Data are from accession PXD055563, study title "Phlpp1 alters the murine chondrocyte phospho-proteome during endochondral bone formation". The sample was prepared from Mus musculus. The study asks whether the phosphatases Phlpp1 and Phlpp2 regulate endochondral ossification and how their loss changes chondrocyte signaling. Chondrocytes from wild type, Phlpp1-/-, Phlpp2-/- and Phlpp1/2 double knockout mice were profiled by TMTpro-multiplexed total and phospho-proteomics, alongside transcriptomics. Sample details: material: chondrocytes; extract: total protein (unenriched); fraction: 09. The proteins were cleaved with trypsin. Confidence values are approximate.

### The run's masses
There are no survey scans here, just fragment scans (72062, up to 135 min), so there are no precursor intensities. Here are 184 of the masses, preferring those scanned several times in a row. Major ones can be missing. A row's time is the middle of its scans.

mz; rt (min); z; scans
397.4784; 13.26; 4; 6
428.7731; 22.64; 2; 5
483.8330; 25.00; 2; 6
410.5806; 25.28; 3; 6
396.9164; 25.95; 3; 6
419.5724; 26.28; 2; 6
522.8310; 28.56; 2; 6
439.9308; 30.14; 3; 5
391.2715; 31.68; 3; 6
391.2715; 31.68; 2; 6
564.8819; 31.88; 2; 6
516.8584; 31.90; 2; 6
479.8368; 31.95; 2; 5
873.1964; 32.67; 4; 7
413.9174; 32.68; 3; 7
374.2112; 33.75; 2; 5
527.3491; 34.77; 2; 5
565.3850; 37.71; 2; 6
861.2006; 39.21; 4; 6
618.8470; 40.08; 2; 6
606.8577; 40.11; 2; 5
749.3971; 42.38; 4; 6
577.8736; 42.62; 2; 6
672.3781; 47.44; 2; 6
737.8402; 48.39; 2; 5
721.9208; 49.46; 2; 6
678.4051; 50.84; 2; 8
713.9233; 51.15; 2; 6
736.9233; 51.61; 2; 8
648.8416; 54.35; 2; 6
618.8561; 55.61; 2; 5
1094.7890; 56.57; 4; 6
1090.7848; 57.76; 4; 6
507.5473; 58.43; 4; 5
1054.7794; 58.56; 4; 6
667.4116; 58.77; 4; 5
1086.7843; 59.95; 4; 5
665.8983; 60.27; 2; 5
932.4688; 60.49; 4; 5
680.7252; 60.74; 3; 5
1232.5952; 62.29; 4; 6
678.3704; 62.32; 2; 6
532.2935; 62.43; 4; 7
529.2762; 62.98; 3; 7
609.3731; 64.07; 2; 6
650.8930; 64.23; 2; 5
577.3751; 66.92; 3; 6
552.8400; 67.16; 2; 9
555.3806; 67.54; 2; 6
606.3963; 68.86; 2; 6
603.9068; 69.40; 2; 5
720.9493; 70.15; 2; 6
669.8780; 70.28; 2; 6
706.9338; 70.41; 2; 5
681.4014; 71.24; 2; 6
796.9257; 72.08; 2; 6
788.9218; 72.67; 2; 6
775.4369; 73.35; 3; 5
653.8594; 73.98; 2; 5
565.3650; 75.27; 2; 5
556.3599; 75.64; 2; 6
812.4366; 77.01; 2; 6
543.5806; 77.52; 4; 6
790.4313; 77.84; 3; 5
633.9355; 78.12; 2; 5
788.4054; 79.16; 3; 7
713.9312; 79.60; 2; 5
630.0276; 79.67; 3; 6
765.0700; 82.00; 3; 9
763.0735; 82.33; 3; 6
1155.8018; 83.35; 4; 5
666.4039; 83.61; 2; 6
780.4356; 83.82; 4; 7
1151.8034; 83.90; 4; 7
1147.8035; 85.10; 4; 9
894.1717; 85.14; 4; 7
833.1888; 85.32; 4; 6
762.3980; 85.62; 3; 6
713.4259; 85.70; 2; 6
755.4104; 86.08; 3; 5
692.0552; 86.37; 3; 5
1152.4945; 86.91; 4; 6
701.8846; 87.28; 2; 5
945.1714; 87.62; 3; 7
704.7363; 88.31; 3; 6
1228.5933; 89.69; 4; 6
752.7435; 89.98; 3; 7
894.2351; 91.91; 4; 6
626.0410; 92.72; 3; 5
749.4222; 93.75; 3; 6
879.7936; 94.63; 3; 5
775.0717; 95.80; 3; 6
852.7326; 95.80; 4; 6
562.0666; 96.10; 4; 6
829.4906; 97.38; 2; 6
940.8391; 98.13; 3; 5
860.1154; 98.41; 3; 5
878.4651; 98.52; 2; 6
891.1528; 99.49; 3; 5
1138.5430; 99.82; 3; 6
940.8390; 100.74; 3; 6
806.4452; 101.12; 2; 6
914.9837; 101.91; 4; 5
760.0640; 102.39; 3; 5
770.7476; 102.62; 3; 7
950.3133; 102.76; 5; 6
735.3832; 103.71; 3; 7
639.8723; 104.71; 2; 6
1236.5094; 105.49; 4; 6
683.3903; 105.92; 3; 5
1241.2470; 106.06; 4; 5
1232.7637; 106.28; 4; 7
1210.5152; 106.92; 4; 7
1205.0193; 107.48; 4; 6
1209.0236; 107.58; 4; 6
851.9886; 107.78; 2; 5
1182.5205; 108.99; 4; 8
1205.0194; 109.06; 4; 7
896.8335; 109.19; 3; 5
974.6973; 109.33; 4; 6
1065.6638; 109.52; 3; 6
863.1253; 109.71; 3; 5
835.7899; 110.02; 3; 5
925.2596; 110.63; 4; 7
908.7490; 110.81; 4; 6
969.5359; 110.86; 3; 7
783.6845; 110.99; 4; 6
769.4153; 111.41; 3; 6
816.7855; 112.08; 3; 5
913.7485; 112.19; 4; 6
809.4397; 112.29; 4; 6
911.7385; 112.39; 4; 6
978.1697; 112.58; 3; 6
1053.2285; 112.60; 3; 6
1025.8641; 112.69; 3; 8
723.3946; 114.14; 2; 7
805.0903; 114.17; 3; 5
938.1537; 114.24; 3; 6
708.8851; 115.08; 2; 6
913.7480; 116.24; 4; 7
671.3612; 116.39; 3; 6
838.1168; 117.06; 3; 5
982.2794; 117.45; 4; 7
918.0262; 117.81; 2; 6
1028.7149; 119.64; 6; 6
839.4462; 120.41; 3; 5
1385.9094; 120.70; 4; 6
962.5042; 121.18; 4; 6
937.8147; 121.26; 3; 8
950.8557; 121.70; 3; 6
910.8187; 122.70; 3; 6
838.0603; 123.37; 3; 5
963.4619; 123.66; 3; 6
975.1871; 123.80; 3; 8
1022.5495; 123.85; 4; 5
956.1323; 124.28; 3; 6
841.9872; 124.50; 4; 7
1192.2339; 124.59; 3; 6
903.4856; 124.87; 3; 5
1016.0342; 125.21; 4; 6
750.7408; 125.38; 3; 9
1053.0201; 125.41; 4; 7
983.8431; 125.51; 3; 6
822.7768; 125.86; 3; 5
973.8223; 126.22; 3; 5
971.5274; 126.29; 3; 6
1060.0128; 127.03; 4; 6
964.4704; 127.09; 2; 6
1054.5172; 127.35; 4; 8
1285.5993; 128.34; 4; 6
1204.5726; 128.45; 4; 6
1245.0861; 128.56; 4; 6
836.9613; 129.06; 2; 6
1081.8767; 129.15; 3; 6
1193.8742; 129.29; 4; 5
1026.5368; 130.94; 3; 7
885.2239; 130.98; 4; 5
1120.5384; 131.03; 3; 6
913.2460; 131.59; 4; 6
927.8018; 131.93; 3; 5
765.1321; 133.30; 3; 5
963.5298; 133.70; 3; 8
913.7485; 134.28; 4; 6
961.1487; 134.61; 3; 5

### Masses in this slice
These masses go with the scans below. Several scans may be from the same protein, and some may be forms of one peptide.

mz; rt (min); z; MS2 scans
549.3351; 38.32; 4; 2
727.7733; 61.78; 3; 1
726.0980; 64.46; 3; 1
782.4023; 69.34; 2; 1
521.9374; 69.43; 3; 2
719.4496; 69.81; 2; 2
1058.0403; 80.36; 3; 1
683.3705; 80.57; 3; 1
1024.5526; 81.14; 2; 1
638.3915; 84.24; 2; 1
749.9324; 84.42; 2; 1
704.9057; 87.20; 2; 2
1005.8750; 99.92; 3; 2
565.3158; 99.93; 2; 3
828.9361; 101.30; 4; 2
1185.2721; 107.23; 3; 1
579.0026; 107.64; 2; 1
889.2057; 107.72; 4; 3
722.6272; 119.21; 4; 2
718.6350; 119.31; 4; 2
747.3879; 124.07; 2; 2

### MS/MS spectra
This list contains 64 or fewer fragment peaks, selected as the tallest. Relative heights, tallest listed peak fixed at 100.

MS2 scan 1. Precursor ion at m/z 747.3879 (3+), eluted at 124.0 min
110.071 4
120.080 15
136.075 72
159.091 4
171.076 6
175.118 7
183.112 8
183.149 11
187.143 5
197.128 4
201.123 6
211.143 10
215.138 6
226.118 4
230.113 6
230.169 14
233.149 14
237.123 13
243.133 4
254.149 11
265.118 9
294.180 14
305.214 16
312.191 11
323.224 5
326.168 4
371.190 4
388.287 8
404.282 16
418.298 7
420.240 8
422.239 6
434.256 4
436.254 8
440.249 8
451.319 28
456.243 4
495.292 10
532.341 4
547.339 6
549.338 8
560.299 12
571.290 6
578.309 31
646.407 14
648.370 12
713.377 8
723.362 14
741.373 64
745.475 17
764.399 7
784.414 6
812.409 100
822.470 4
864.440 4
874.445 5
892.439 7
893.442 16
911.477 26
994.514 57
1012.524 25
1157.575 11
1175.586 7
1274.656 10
Explained peaks:
233.149 y2 +TL
420.240 b1 +(+304.21)-D
578.309 b3 +GT
741.373 b4 +Y
812.409 b5 +A
911.477 b6 +V
1012.524 b7 +T
1175.586 b8 +Y
1274.656 b9 +V
215.138 y2-H2O
560.299 b3-H2O
723.362 b4-H2O
994.514 b7-H2O
1157.575 b8-H2O
713.377 a4
784.414 a5
183.112 int. VT-H2O
183.149 int. PL-CO
197.128 int. VP
201.123 int. VT
211.143 int. PL
230.113 int. TAG
237.123 int. TY-CO
265.118 int. TY
294.180 int. PLT-H2O
312.191 int. PLT
440.249 int. PLTAG
571.290 int. PLTAGM
136.075 immonium Y
305.214 whole tag
Shortlist:
#1 (+304.21)-DGTYAVTYVPLTAGMYTL | 0.99

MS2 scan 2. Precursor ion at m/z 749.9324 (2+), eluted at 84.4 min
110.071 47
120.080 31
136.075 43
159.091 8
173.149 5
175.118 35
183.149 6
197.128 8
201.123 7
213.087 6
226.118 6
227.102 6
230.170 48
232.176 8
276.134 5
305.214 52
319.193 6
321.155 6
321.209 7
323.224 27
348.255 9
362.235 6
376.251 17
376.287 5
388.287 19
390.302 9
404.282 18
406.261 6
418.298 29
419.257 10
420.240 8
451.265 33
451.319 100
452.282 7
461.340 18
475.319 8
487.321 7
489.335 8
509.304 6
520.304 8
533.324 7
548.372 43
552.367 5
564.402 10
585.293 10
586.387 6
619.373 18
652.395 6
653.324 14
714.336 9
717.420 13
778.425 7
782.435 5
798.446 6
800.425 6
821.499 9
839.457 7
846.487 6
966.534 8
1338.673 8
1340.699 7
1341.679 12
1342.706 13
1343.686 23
Explained peaks:
451.319 y1 +K(+304.21)
552.367 y2 +T
452.282 b1 +(+304.21)-F
509.304 b2 +G
800.425 b4 +YQ
120.080 immonium F
136.075 immonium Y
305.214 whole tag
Shortlist:
#1 (+304.21)-FGYQFTK(+304.21) | 0.70

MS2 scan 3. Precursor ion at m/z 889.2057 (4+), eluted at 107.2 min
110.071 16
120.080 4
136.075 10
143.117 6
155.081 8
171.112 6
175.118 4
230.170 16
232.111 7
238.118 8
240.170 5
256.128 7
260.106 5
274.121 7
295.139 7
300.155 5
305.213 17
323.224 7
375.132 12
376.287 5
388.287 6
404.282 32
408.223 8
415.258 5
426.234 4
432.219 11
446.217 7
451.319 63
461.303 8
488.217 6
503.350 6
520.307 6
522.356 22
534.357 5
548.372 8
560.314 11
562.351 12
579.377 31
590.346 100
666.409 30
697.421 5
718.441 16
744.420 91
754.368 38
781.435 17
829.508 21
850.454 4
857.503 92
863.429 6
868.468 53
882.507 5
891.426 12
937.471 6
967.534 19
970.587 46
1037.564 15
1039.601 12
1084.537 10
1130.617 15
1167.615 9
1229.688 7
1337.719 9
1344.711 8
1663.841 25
Explained peaks:
451.319 y1 +K(+304.21)
522.356 y2 +A
579.377 y3 +G
666.409 y4 +S
781.435 y5 +D
868.468 y6 +S
967.534 y7 +V
1167.615 y9 +EA
1337.719 y11 +GL
404.282 b1 +(+304.21)-V
461.303 b2 +G
590.346 b3 +E
744.420 b5 +PG
857.503 b6 +I
970.587 b7 +L
1130.617 b8 +C(+57.02)
1229.688 b9 +V
1344.711 b10 +D
850.454 y6-H2O
376.287 a1
562.351 a3
829.508 a6
143.117 int. GI-CO
155.081 int. PG
171.112 int. GI
232.111 int. C(+57.02)V-CO
238.118 int. PGT-H2O
256.128 int. PGT
260.106 int. C(+57.02)V
274.121 int. LC(+57.02)
300.155 int. GLE
375.132 int. C(+57.02)VD
426.234 int. PGTLG
488.217 int. LC(+57.02)VD
305.213 whole tag
Shortlist:
#1 (+304.21)-VGEPGILC(+57.02)VDC(+57.02)SEAGPGTLGLEAVSDSGAK(+304.21) | 0.99

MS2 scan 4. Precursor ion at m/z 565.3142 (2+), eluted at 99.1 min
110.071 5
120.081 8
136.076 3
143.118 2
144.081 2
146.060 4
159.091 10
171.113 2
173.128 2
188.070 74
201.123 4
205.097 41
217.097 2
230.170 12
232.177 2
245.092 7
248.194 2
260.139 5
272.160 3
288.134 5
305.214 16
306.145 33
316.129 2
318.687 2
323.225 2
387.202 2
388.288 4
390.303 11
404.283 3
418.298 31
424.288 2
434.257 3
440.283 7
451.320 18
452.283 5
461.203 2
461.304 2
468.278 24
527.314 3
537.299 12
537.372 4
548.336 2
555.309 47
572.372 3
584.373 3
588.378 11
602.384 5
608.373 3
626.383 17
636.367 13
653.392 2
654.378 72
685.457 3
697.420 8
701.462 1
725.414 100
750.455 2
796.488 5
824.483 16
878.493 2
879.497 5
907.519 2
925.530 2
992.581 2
Explained peaks:
205.097 y1 +W
306.145 y2 +T
468.278 b1 +(+304.21)-Y
555.309 b2 +S
654.378 b3 +V
725.414 b4 +A
824.483 b5 +V
925.530 b6 +T
288.134 y2-H2O
387.202 y3-H2O
537.299 b2-H2O
636.367 b3-H2O
907.519 b6-H2O
440.283 a1
527.314 a2
626.383 a3
697.420 a4
796.488 a5
143.118 int. VA-CO
171.113 int. VA
173.128 int. VT-CO
201.123 int. VT
272.160 int. AVT
136.076 immonium Y
159.091 immonium W
305.214 whole tag
Shortlist:
#1 (+304.21)-YSVAVTW | 0.99

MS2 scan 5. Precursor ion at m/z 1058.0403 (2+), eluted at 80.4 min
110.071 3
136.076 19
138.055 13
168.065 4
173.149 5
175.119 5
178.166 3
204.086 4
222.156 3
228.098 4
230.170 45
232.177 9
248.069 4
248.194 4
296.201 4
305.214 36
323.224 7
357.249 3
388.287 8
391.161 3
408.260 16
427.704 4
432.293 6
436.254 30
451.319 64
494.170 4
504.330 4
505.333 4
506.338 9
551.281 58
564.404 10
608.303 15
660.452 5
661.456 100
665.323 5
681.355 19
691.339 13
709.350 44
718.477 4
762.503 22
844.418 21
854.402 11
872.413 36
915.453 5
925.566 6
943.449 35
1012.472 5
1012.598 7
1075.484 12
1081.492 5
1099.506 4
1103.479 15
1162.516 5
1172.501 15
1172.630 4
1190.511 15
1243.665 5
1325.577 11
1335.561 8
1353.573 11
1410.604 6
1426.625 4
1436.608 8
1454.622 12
Explained peaks:
451.319 y1 +K(+304.21)
564.404 y2 +L
661.456 y3 +P
762.503 y4 +T
925.566 y5 +Y
1012.598 y6 +S
1172.630 y7 +C(+57.02)
1243.665 y8 +A
436.254 b1 +(+304.21)-M
551.281 b2 +D
608.303 b3 +G
709.350 b4 +T
872.413 b5 +Y
943.449 b6 +A
1103.479 b7 +C(+57.02)
1190.511 b8 +S
1353.573 b9 +Y
1454.622 b10 +T
691.339 b4-H2O
854.402 b5-H2O
1172.501 b8-H2O
1335.561 b9-H2O
1436.608 b10-H2O
408.260 a1
681.355 a4
844.418 a5
915.453 a6
1075.484 a7
1162.516 a8
1325.577 a9
1426.625 a10
248.069 int. C(+57.02)S
136.076 immonium Y
305.214 whole tag
Shortlist:
#1 (+304.21)-MDGTYAC(+57.02)SYTPLK(+304.21) | 0.99

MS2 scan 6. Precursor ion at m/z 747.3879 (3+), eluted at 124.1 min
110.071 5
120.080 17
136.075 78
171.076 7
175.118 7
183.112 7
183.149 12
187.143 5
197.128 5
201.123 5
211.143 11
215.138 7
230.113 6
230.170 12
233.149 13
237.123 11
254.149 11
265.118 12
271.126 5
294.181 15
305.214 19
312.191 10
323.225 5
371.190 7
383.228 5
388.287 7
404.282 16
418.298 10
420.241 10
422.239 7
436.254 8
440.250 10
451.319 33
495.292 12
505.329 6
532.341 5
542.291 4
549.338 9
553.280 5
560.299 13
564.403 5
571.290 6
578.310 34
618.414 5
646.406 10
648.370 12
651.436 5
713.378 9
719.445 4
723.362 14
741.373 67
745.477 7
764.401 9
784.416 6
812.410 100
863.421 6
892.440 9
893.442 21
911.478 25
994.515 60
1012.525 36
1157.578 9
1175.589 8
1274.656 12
The same precursor as scan 1 and at about the same time. Shared peaks include scan 1's b3, b4, b5, b6, b7, b8, b9 and y2.
Explained peaks:
233.149 y2 +TL
420.241 b1 +(+304.21)-D
578.310 b3 +GT
741.373 b4 +Y
812.410 b5 +A
911.478 b6 +V
1012.525 b7 +T
1175.589 b8 +Y
1274.656 b9 +V
215.138 y2-H2O
560.299 b3-H2O
723.362 b4-H2O
994.515 b7-H2O
1157.578 b8-H2O
713.378 a4
784.416 a5
183.112 int. VT-H2O
183.149 int. PL-CO
197.128 int. VP
201.123 int. VT
211.143 int. PL
230.113 int. TAG
237.123 int. TY-CO
265.118 int. TY
294.181 int. PLT-H2O
312.191 int. PLT
383.228 int. PLTA
440.250 int. PLTAG
571.290 int. PLTAGM
136.075 immonium Y
305.214 whole tag
Shortlist:
#1 (+304.21)-DGTYAVTYVPLTAGMYTL | 0.99

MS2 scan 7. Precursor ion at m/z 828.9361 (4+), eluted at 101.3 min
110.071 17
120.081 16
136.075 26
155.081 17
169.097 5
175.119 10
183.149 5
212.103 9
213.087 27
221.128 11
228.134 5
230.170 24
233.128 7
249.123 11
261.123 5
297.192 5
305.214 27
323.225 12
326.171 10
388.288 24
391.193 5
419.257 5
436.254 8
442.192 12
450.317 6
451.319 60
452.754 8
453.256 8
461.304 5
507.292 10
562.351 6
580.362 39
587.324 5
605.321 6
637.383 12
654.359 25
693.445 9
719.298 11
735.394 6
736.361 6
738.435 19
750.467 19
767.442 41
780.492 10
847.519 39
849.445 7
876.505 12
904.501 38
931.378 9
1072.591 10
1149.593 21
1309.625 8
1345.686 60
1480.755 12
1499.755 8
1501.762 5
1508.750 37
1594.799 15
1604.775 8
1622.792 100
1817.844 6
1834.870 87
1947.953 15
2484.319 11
Explained peaks:
451.319 y1 +K(+304.21)
580.362 y2 +E
693.445 y3 +L
750.467 y4 +G
847.519 y5 +P
436.254 b1 +(+304.21)-M
507.292 b2 +A
654.359 b3 +F
767.442 b4 +I
904.501 b5 +H
452.754 b5²⁺
1072.591 b7 +PA
587.324 b8²⁺ +T
1345.686 b10 +GD
1508.750 b11 +Y
1622.792 b12 +N
1834.870 b14 +PD
1947.953 b15 +L
562.351 y2-H2O
1604.775 b12-H2O
1817.844 b14-NH3
876.505 a5
1480.755 a11
1594.799 a12
155.081 int. GP
169.097 int. PA
212.103 int. NP
213.087 int. PD
228.134 int. VQ
326.171 int. PDL
442.192 int. PATGD
110.071 immonium H
120.081 immonium F
136.075 immonium Y
305.214 whole tag
453.256 b5²⁺ isotope
Shortlist:
#1 (+304.21)-MAFIHPATGDYNPDLVQAYGPGLEK(+304.21) | 0.99

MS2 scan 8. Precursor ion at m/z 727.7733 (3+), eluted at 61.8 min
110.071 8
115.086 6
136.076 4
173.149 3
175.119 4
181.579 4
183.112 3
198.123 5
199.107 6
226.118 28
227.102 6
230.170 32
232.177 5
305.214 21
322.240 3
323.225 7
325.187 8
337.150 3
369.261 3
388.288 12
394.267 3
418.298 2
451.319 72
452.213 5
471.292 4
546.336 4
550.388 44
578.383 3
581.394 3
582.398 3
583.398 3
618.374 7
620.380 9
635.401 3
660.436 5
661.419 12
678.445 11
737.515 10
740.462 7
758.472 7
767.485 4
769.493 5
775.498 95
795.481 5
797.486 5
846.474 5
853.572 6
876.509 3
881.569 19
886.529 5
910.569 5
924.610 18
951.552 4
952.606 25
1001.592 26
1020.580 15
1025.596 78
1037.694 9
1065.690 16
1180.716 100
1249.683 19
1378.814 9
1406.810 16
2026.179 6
Explained peaks:
451.319 y1 +K(+304.21)
550.388 y2 +V
678.445 y3 +Q
775.498 y4 +P
1001.592 y6 +PE
737.515 b1 +(+304.21)-K(+304.21)
369.261 b1²⁺
881.569 b3 +GS
952.606 b4 +A
1065.690 b5 +L
1180.716 b6 +D
1406.810 b8 +PE
660.436 y3-H2O
661.419 y3-NH3
758.472 y4-NH3
886.529 y5-H2O
853.572 a3
924.610 a4
1037.694 a5
1378.814 a8
198.123 int. PQ-CO
199.107 int. PE-CO
226.118 int. PQ
227.102 int. PE
325.187 int. PQV
452.213 int. PEPQ
305.214 whole tag
Shortlist:
#1 (+304.21)-K(+304.21)GSALDPEPQVK(+304.21) | 0.99

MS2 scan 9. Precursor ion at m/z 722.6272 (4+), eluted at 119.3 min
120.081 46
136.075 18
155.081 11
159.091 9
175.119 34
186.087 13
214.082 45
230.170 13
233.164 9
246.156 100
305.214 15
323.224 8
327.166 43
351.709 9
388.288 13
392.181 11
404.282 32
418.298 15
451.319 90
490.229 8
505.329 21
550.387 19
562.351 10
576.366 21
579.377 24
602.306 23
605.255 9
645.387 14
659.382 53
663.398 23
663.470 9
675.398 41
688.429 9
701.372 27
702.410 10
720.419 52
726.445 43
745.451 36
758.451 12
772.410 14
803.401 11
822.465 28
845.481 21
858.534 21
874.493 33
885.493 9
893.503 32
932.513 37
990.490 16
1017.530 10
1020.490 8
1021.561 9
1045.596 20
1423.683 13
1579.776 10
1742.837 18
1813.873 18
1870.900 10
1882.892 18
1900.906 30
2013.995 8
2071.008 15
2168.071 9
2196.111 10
Explained peaks:
175.119 y1 +R
246.156 y2 +A
1423.683 y13
1579.776 y15 +GV
1742.837 y16 +Y
1813.873 y17 +A
1900.906 y18 +S
2013.995 y19 +L
2071.008 y20 +G
2168.071 y21 +P
404.282 b1 +(+304.21)-V
505.329 b2 +T
576.366 b3 +A
663.398 b4 +S
720.419 b5 +G
874.493 b7 +PG
2196.111 b20
1882.892 y18-H2O
645.387 b4-H2O
702.410 b5-H2O
120.081 immonium F
136.075 immonium Y
305.214 whole tag
Shortlist:
#1 (+304.21)-VTASGPGLSAYGVPASLPVEFAIDAR plus a calcium ion in place of two protons (+37.947 Da), site not determined | 0.90

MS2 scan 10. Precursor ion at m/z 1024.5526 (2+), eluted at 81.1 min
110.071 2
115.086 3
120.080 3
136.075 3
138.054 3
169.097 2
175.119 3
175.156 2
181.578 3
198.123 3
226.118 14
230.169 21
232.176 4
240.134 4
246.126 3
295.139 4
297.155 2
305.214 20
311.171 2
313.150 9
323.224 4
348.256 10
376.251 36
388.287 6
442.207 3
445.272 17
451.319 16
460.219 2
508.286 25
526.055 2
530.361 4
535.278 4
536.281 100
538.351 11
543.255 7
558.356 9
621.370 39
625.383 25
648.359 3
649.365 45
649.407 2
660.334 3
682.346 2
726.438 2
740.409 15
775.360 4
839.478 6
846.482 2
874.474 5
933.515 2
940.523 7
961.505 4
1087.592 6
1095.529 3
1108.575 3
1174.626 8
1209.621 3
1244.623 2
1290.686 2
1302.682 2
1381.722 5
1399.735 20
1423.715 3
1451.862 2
Explained peaks:
451.319 y1 +K(+304.21)
538.351 y2 +S
625.383 y3 +S
740.409 y4 +D
839.478 y5 +V
940.523 y6 +T
1087.592 y7 +F
1174.626 y8 +S
1302.682 y9 +Q
1399.735 y10 +P
376.251 b1 +(+304.21)-A
536.281 b2 +C(+57.02)
649.365 b3 +I
874.474 b5 +PQ
961.505 b6 +S
1108.575 b7 +F
1209.621 b8 +T
1423.715 b10 +VD
1381.722 y10-H2O
1290.686 b9-H2O
348.256 a1
508.286 a2
621.370 a3
846.482 a5
933.515 a6
198.123 int. PQ-CO
226.118 int. PQ
295.139 int. PQS-H2O
313.150 int. PQS
460.219 int. PQSF
660.334 int. PQSFTV
120.080 immonium F
305.214 whole tag
Shortlist:
#1 (+304.21)-AC(+57.02)IPQSFTVDSSK(+304.21) | 0.99

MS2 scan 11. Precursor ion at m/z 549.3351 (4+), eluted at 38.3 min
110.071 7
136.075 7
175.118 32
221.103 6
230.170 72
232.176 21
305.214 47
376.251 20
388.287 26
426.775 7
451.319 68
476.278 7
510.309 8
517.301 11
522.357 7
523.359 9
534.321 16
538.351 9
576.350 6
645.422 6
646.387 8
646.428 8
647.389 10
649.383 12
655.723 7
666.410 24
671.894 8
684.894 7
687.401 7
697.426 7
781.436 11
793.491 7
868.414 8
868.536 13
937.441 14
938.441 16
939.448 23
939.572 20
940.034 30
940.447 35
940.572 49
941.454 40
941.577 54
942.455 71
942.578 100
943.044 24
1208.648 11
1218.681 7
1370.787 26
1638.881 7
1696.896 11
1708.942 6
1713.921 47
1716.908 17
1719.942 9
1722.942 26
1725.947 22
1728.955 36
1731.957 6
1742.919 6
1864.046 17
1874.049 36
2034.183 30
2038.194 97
Explained peaks:
451.319 y1 +K(+304.21)
538.351 y2 +S
666.410 y3 +Q
781.436 y4 +D
671.894 y6²⁺ +EK(+304.21)
426.775 b2²⁺ +(+304.21)-K(+304.21)D
510.309 b5³⁺ +EK(+304.21)D
649.383 y3-NH3
305.214 whole tag
Shortlist:
#1 (+304.21)-K(+304.21)DEK(+304.21)DQSK(+304.21) | 0.90

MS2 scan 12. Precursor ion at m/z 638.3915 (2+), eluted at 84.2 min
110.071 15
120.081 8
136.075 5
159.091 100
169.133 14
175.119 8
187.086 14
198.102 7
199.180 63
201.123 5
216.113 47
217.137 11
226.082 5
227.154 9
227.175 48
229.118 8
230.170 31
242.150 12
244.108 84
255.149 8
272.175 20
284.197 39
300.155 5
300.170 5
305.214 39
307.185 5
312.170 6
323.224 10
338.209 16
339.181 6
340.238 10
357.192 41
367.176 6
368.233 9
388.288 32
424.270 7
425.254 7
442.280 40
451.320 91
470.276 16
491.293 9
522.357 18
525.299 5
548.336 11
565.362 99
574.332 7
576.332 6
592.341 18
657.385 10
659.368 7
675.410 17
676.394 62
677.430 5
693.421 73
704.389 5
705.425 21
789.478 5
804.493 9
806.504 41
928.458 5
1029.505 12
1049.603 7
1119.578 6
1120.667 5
Explained peaks:
451.320 y1 +K(+304.21)
565.362 y2 +N
693.421 y3 +Q
806.504 y4 +I
1049.603 y6 +GW
227.175 b2 +LL
284.197 b3 +G
470.276 b4 +W
548.336 y2-NH3
675.410 y3-H2O
676.394 y3-NH3
789.478 y4-NH3
199.180 a2
442.280 a4
216.113 int. GW-CO
242.150 int. IQ
244.108 int. GW
272.175 int. WI-CO
300.170 int. WI
357.192 int. LGW
159.091 immonium W
305.214 whole tag
Shortlist:
#1 LLGWIQNK(+304.21) | 0.99

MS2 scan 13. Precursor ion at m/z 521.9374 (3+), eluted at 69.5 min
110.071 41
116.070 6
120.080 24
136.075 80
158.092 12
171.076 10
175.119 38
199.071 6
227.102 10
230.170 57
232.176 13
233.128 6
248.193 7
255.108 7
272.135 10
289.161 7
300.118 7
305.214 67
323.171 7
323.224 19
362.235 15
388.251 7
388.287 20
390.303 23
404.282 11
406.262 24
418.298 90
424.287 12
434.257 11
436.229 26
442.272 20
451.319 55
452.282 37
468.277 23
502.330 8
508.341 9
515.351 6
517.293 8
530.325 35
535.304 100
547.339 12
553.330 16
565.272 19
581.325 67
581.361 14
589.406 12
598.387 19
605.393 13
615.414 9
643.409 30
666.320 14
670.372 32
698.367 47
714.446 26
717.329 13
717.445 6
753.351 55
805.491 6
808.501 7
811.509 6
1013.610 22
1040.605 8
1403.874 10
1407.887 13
Explained peaks:
175.119 y1 +R
289.161 y2 +N
436.229 y3 +F
565.272 y4 +E
666.320 y5 +T
753.351 y6 +S
406.262 b1 +(+304.21)-T
535.304 b2 +E
698.367 b3 +Y
158.092 y1-NH3
272.135 y2-NH3
517.293 b2-H2O
670.372 a3
120.080 immonium F
136.075 immonium Y
305.214 whole tag
Shortlist:
#1 (+304.21)-TEYISTEFNR | 0.99

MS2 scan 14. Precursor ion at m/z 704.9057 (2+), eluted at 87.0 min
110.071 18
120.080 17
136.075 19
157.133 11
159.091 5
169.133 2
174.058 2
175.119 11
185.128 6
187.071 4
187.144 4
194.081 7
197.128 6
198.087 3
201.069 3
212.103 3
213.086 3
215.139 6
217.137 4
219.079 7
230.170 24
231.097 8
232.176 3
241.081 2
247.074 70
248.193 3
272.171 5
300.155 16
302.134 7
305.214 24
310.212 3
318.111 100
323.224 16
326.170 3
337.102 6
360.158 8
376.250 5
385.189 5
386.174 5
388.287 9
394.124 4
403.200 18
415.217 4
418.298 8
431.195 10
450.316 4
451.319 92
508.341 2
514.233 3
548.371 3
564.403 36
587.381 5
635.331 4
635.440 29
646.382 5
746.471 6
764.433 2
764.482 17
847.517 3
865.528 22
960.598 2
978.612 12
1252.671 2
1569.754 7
Explained peaks:
451.319 y1 +K(+304.21)
564.403 y2 +I
635.440 y3 +A
764.482 y4 +E
865.528 y5 +T
978.612 y6 +L
247.074 b2 +MD
318.111 b3 +A
431.195 b4 +I
746.471 y4-H2O
847.517 y5-H2O
960.598 y6-H2O
219.079 a2
403.200 a4
157.133 int. AI-CO
185.128 int. AI
187.071 int. DA
187.144 int. LT-CO
197.128 int. LT-H2O
213.086 int. TE-H2O
215.139 int. LT
231.097 int. TE
300.155 int. DAI
302.134 int. TEA
415.217 int. LTEA
305.214 whole tag
Shortlist:
#1 MDAILTEAIK(+304.21) | 0.99

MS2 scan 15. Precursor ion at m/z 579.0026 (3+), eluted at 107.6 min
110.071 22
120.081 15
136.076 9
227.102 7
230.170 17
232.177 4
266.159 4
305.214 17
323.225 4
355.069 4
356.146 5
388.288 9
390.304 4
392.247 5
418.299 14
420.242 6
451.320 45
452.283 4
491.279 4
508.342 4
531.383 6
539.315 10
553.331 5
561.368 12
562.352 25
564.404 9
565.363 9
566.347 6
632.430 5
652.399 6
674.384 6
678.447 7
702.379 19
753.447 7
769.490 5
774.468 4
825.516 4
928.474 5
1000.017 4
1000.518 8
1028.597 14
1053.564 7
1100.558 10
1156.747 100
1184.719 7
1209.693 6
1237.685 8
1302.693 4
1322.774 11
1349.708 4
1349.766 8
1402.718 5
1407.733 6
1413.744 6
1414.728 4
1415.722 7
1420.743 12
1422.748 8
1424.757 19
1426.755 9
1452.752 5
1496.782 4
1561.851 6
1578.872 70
Explained peaks:
451.320 y1 +K(+304.21)
564.404 y2 +I
1184.719 y8
1100.558 b7
305.214 whole tag
Shortlist:
#1 (+304.21)-MDAILTEAIK(+304.21) with a sodium ion in place of a proton (+21.982 Da); the site is not settled | 0.35

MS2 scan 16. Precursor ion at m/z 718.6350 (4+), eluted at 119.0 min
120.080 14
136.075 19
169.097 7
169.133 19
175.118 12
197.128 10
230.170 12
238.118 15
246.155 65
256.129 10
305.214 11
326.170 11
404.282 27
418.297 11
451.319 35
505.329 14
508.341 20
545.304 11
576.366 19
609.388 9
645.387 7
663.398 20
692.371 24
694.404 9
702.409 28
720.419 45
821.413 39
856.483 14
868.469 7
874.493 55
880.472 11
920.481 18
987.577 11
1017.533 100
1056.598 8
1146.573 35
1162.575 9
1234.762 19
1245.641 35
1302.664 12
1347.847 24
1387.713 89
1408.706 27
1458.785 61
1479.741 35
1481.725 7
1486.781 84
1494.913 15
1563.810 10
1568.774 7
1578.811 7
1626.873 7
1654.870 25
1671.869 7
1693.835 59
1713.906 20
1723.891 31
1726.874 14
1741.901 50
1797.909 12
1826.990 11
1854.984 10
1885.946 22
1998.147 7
Explained peaks: no ion series assigned
Shortlist: unassigned

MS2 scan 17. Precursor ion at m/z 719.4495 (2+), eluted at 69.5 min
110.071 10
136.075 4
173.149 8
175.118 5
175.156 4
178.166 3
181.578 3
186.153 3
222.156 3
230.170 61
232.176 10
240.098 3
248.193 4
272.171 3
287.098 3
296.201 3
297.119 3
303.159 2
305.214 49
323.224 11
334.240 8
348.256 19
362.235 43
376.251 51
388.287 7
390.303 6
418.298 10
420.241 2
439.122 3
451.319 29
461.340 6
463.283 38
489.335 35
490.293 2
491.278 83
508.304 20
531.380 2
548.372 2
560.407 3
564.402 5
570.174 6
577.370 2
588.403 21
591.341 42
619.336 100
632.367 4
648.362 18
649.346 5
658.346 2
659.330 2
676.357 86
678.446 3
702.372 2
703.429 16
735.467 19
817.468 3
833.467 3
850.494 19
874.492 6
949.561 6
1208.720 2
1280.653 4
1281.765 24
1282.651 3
Explained peaks:
451.319 y1 +K(+304.21)
564.402 y2 +L
678.446 y3 +N
735.467 y4 +G
850.494 y5 +D
949.561 y6 +V
376.251 b1 +(+304.21)-A
489.335 b2 +I
588.403 b3 +V
703.429 b4 +D
874.492 b6 +GN
833.467 y5-NH3
348.256 a1
461.340 a2
560.407 a3
287.098 int. DGN
305.214 whole tag
Shortlist:
#1 (+304.21)-AIVDGNLK(+304.21) | 0.99

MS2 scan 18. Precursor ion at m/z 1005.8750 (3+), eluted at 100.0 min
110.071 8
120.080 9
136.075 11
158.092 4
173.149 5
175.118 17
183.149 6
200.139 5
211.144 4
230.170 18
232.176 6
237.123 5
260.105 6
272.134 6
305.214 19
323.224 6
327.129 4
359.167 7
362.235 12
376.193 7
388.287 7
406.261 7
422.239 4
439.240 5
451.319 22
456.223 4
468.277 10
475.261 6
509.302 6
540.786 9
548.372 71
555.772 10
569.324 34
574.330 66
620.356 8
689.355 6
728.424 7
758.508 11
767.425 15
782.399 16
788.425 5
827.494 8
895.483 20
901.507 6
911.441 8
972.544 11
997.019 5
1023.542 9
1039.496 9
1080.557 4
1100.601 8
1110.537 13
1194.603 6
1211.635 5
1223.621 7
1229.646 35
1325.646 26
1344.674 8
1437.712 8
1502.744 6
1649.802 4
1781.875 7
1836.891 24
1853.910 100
Explained peaks:
451.319 y1 +K(+304.21)
548.372 y2 +P
758.508 y4 +PI
468.277 b1 +(+304.21)-Y
569.324 b2 +T
767.425 b4 +PT
895.483 b5 +Q
1023.542 b6 +Q
1080.557 b7 +G
1194.603 b8 +N
1325.646 b9 +M
327.129 int. GGDP
136.075 immonium Y
305.214 whole tag
Shortlist:
#1 (+304.21)-YTPTQQGNMQVLVTYGGDPIPK(+304.21) | 0.99
Likely co-fragmented peptide: (+304.21)-GFGTDEQAIVDVVSNR (2+, m/z 1006.02): y1 175.118, y3 376.193, y4 475.261, b2 509.302, y5 574.330, y6 689.355, b5 782.399, y7 788.425, y8 901.507, b6 911.441, y9 972.544, b7 1039.496, y10 1100.601, b8 1110.537, b9 1223.621, y11 1229.646, y12 1344.674, b11 1437.712, y14 1502.744, y15 1649.802

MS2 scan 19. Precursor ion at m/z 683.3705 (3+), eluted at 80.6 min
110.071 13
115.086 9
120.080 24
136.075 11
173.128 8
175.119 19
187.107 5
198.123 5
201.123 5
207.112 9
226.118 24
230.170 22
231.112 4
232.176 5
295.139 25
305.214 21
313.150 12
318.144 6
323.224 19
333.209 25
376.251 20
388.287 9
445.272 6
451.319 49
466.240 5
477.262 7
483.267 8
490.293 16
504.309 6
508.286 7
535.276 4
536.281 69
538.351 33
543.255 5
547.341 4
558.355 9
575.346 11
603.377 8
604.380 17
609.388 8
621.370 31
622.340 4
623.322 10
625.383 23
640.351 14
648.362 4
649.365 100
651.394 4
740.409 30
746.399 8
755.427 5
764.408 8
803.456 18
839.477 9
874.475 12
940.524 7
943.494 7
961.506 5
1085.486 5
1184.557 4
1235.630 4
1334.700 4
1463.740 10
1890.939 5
The same neutral mass as scan 10, in a different charge state. The peaks in common include scan 10's b5, b6, y1, y2, y3, y4, y5 and y6.
Explained peaks:
451.319 y1 +K(+304.21)
538.351 y2 +S
625.383 y3 +S
740.409 y4 +D
839.477 y5 +V
940.524 y6 +T
376.251 b1 +(+304.21)-A
536.281 b2 +C(+57.02)
649.365 b3 +I
874.475 b5 +PQ
961.506 b6 +S
943.494 b6-H2O
508.286 a2
621.370 a3
173.128 int. TV-CO
198.123 int. PQ-CO
201.123 int. TV
226.118 int. PQ
295.139 int. PQS-H2O
313.150 int. PQS
120.080 immonium F
305.214 whole tag
Shortlist:
#1 (+304.21)-AC(+57.02)IPQSFTVDSSK(+304.21) | 0.99

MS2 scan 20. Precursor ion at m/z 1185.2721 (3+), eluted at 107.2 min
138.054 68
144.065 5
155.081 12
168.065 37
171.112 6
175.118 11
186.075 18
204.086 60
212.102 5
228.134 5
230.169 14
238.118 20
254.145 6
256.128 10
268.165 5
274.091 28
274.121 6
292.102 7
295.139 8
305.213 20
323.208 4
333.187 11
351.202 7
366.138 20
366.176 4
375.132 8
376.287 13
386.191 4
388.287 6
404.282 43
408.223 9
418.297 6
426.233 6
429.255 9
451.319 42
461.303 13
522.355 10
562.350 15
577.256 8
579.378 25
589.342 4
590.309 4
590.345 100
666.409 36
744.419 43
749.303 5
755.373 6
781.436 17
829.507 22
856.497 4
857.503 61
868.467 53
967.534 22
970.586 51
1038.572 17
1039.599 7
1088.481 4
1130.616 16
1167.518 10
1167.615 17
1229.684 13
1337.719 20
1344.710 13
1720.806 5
The same neutral mass as scan 3, at another charge and at about the same time. The peaks in common include scan 3's y2, y3, y4, y5, y6, y7, y9 and y11.
Explained peaks:
451.319 y1 +K(+304.21)
522.355 y2 +A
579.378 y3 +G
666.409 y4 +S
781.436 y5 +D
868.467 y6 +S
967.534 y7 +V
1038.572 y8 +A
1167.615 y9 +E
1337.719 y11 +GL
404.282 b1 +(+304.21)-V
461.303 b2 +G
590.345 b3 +E
744.419 b5 +PG
857.503 b6 +I
970.586 b7 +L
1130.616 b8 +C(+57.02)
1229.684 b9 +V
1344.710 b10 +D
1720.806 b13 +C(+57.02)SE
376.287 a1
562.350 a3
829.507 a6
155.081 int. PG
171.112 int. GI
212.102 int. GPG
238.118 int. PGT-H2O
256.128 int. PGT
268.165 int. PGI
274.121 int. LC(+57.02)
375.132 int. C(+57.02)VD
426.233 int. PGTLG
305.213 whole tag
Shortlist:
#1 (+304.21)-VGEPGILC(+57.02)VDC(+57.02)SEAGPGTLGLEAVSDSGAK(+304.21) | 0.99

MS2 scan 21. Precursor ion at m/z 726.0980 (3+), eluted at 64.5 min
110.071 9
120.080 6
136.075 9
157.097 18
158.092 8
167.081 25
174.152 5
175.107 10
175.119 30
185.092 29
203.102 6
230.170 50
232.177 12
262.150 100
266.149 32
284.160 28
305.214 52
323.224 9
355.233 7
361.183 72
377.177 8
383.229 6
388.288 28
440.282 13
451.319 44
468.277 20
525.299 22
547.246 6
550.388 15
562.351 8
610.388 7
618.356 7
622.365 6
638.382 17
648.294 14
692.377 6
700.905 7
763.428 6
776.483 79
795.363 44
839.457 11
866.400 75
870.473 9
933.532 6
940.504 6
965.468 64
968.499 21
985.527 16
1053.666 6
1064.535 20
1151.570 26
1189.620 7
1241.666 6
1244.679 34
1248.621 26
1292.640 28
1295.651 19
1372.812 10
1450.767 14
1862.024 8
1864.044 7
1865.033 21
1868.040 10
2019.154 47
Explained peaks:
451.319 y1 +K(+304.21)
550.388 y2 +V
776.483 y4 +PE
468.277 b1 +(+304.21)-Y
525.299 b2 +G
638.382 b3 +I
839.457 b5 +SN
968.499 b6 +E
700.905 b7²⁺ +K(+304.21)
440.282 a1
610.388 a3
940.504 a6
136.075 immonium Y
305.214 whole tag
Shortlist:
#1 (+304.21)-YGISNEK(+304.21)PEVK(+304.21) | 0.99

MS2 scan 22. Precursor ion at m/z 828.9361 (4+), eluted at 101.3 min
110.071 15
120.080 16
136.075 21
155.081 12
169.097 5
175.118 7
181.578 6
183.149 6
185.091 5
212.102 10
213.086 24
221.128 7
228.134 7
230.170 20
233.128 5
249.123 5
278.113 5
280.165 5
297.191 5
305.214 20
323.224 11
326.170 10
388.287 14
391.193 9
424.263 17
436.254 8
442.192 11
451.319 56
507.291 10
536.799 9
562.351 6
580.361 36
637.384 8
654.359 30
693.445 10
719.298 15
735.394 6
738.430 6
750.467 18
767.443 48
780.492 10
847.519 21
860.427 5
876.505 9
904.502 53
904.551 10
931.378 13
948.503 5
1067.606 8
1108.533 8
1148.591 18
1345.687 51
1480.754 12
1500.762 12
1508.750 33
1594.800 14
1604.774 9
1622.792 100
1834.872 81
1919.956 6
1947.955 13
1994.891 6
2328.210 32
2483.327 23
The same precursor as scan 7 and at about the same time. Recurring here: that scan's b12, b14, b15, y1, y2, y3, y4 and y5.
Explained peaks:
451.319 y1 +K(+304.21)
580.361 y2 +E
693.445 y3 +L
750.467 y4 +G
847.519 y5 +P
424.263 y5²⁺
1067.606 y7 +YG
436.254 b1 +(+304.21)-M
507.291 b2 +A
654.359 b3 +F
767.443 b4 +I
904.502 b5 +H
536.799 b7²⁺ +PA
1345.687 b10 +TGD
1508.750 b11 +Y
1622.792 b12 +N
860.427 b13²⁺ +P
1834.872 b14 +D
1947.955 b15 +L
562.351 y2-H2O
1604.774 b12-H2O
876.505 a5
1480.754 a11
1594.800 a12
1919.956 a15
155.081 int. GP
169.097 int. PA
185.091 int. PD-CO
212.102 int. NP
213.086 int. PD
228.134 int. VQ
278.113 int. YN
326.170 int. PDL
442.192 int. PATGD
110.071 immonium H
120.080 immonium F
136.075 immonium Y
305.214 whole tag
Shortlist:
#1 (+304.21)-MAFIHPATGDYNPDLVQAYGPGLEK(+304.21) | 0.99

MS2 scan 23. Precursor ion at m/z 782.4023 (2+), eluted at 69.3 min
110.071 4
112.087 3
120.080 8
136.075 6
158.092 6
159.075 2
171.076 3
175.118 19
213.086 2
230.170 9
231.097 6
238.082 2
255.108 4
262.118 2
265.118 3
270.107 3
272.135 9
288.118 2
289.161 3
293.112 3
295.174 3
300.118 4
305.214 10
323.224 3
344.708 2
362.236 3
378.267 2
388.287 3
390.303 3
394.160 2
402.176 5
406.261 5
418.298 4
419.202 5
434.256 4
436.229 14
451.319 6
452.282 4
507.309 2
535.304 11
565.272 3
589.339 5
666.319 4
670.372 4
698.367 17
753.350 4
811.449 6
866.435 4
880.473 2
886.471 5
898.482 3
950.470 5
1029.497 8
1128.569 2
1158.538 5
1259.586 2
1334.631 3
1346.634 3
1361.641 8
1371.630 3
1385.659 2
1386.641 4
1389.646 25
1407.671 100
The same neutral mass as scan 13, at another charge and at about the same time. Shared peaks include that scan's b2, b3, y1, y2, y3, y4, y5 and y6.
Explained peaks:
175.118 y1 +R
289.161 y2 +N
436.229 y3 +F
565.272 y4 +E
666.319 y5 +T
753.350 y6 +S
866.435 y7 +I
1029.497 y8 +Y
1158.538 y9 +E
406.261 b1 +(+304.21)-T
535.304 b2 +E
698.367 b3 +Y
811.449 b4 +I
898.482 b5 +S
1128.569 b7 +TE
158.092 y1-NH3
272.135 y2-NH3
419.202 y3-NH3
880.473 b5-H2O
378.267 a1
507.309 a2
670.372 a3
112.087 immonium R-NH3
120.080 immonium F
136.075 immonium Y
305.214 whole tag
Shortlist:
#1 (+304.21)-TEYISTEFNR | 0.99

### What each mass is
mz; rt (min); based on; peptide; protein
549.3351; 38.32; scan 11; (+304.21)-K(+304.21)DEK(+304.21)DQSK(+304.21); Hp1bp3
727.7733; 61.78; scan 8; (+304.21)-K(+304.21)GSALDPEPQVK(+304.21); Hp1bp3
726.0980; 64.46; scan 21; (+304.21)-YGISNEK(+304.21)PEVK(+304.21); Paf1
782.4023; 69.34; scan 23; (+304.21)-TEYISTEFNR; Paf1
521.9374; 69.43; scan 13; (+304.21)-TEYISTEFNR; Paf1
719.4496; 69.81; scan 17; (+304.21)-AIVDGNLK(+304.21); Flnb (or a close relative)
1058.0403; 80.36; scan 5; (+304.21)-MDGTYAC(+57.02)SYTPLK(+304.21); Flnb
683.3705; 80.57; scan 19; (+304.21)-AC(+57.02)IPQSFTVDSSK(+304.21); Flnb
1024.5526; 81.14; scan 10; (+304.21)-AC(+57.02)IPQSFTVDSSK(+304.21); Flnb
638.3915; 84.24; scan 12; LLGWIQNK(+304.21); Flnb (or a close relative)
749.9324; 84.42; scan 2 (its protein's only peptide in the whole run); (+304.21)-FGYQFTK(+304.21) (uncertain); Tmod2, if the peptide is right (rests on one peptide)
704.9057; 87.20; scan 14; MDAILTEAIK(+304.21); Hp1bp3
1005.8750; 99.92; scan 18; (+304.21)-YTPTQQGNMQVLVTYGGDPIPK(+304.21); Flnb
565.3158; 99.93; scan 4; (+304.21)-YSVAVTW; Flnb
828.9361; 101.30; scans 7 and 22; (+304.21)-MAFIHPATGDYNPDLVQAYGPGLEK(+304.21); Flnb
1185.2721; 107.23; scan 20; (+304.21)-VGEPGILC(+57.02)VDC(+57.02)SEAGPGTLGLEAVSDSGAK(+304.21); Flnb
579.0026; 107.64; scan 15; (+304.21)-MDAILTEAIK(+304.21) with a sodium ion in place of a proton (+21.982 Da) (unlocalised) (only a guess); Hp1bp3, if the peptide is right
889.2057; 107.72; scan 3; (+304.21)-VGEPGILC(+57.02)VDC(+57.02)SEAGPGTLGLEAVSDSGAK(+304.21); Flnb
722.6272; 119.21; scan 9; (+304.21)-VTASGPGLSAYGVPASLPVEFAIDAR and a calcium ion in place of two protons (+37.947 Da), position not fixed by the fragments; Flnb
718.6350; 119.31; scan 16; not assigned; -
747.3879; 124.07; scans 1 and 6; (+304.21)-DGTYAVTYVPLTAGMYTL; Flnb

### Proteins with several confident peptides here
- Scans 1, 3, 4, 5, 6, 7, 9, 10, 12, 17, 18, 19, 20 and 22: 10 peptides of Filamin-B (Flnb, Q80X90). These scans cover residues 101-108, 145-152, 523-529, 633-657, 700-712, 910-931, 1148-1177, 1187-1204, 1437-1449 and 1520-1545 of its 2602 residues. 2 of the peptides could also come from a close relative.
- Scans 8, 11 and 14: 3 peptides of Heterochromatin protein 1-binding protein 3 (Hp1bp3, Q3TEA8). These scans cover residues 118-125, 163-172 and 247-258 of its 554 residues. Scan 15 may belong here too.
- Scans 13, 21 and 23: 2 peptides of RNA polymerase II-associated factor 1 homolog (Paf1, Q8K2T8). These scans cover residues 134-154 of its 535 residues.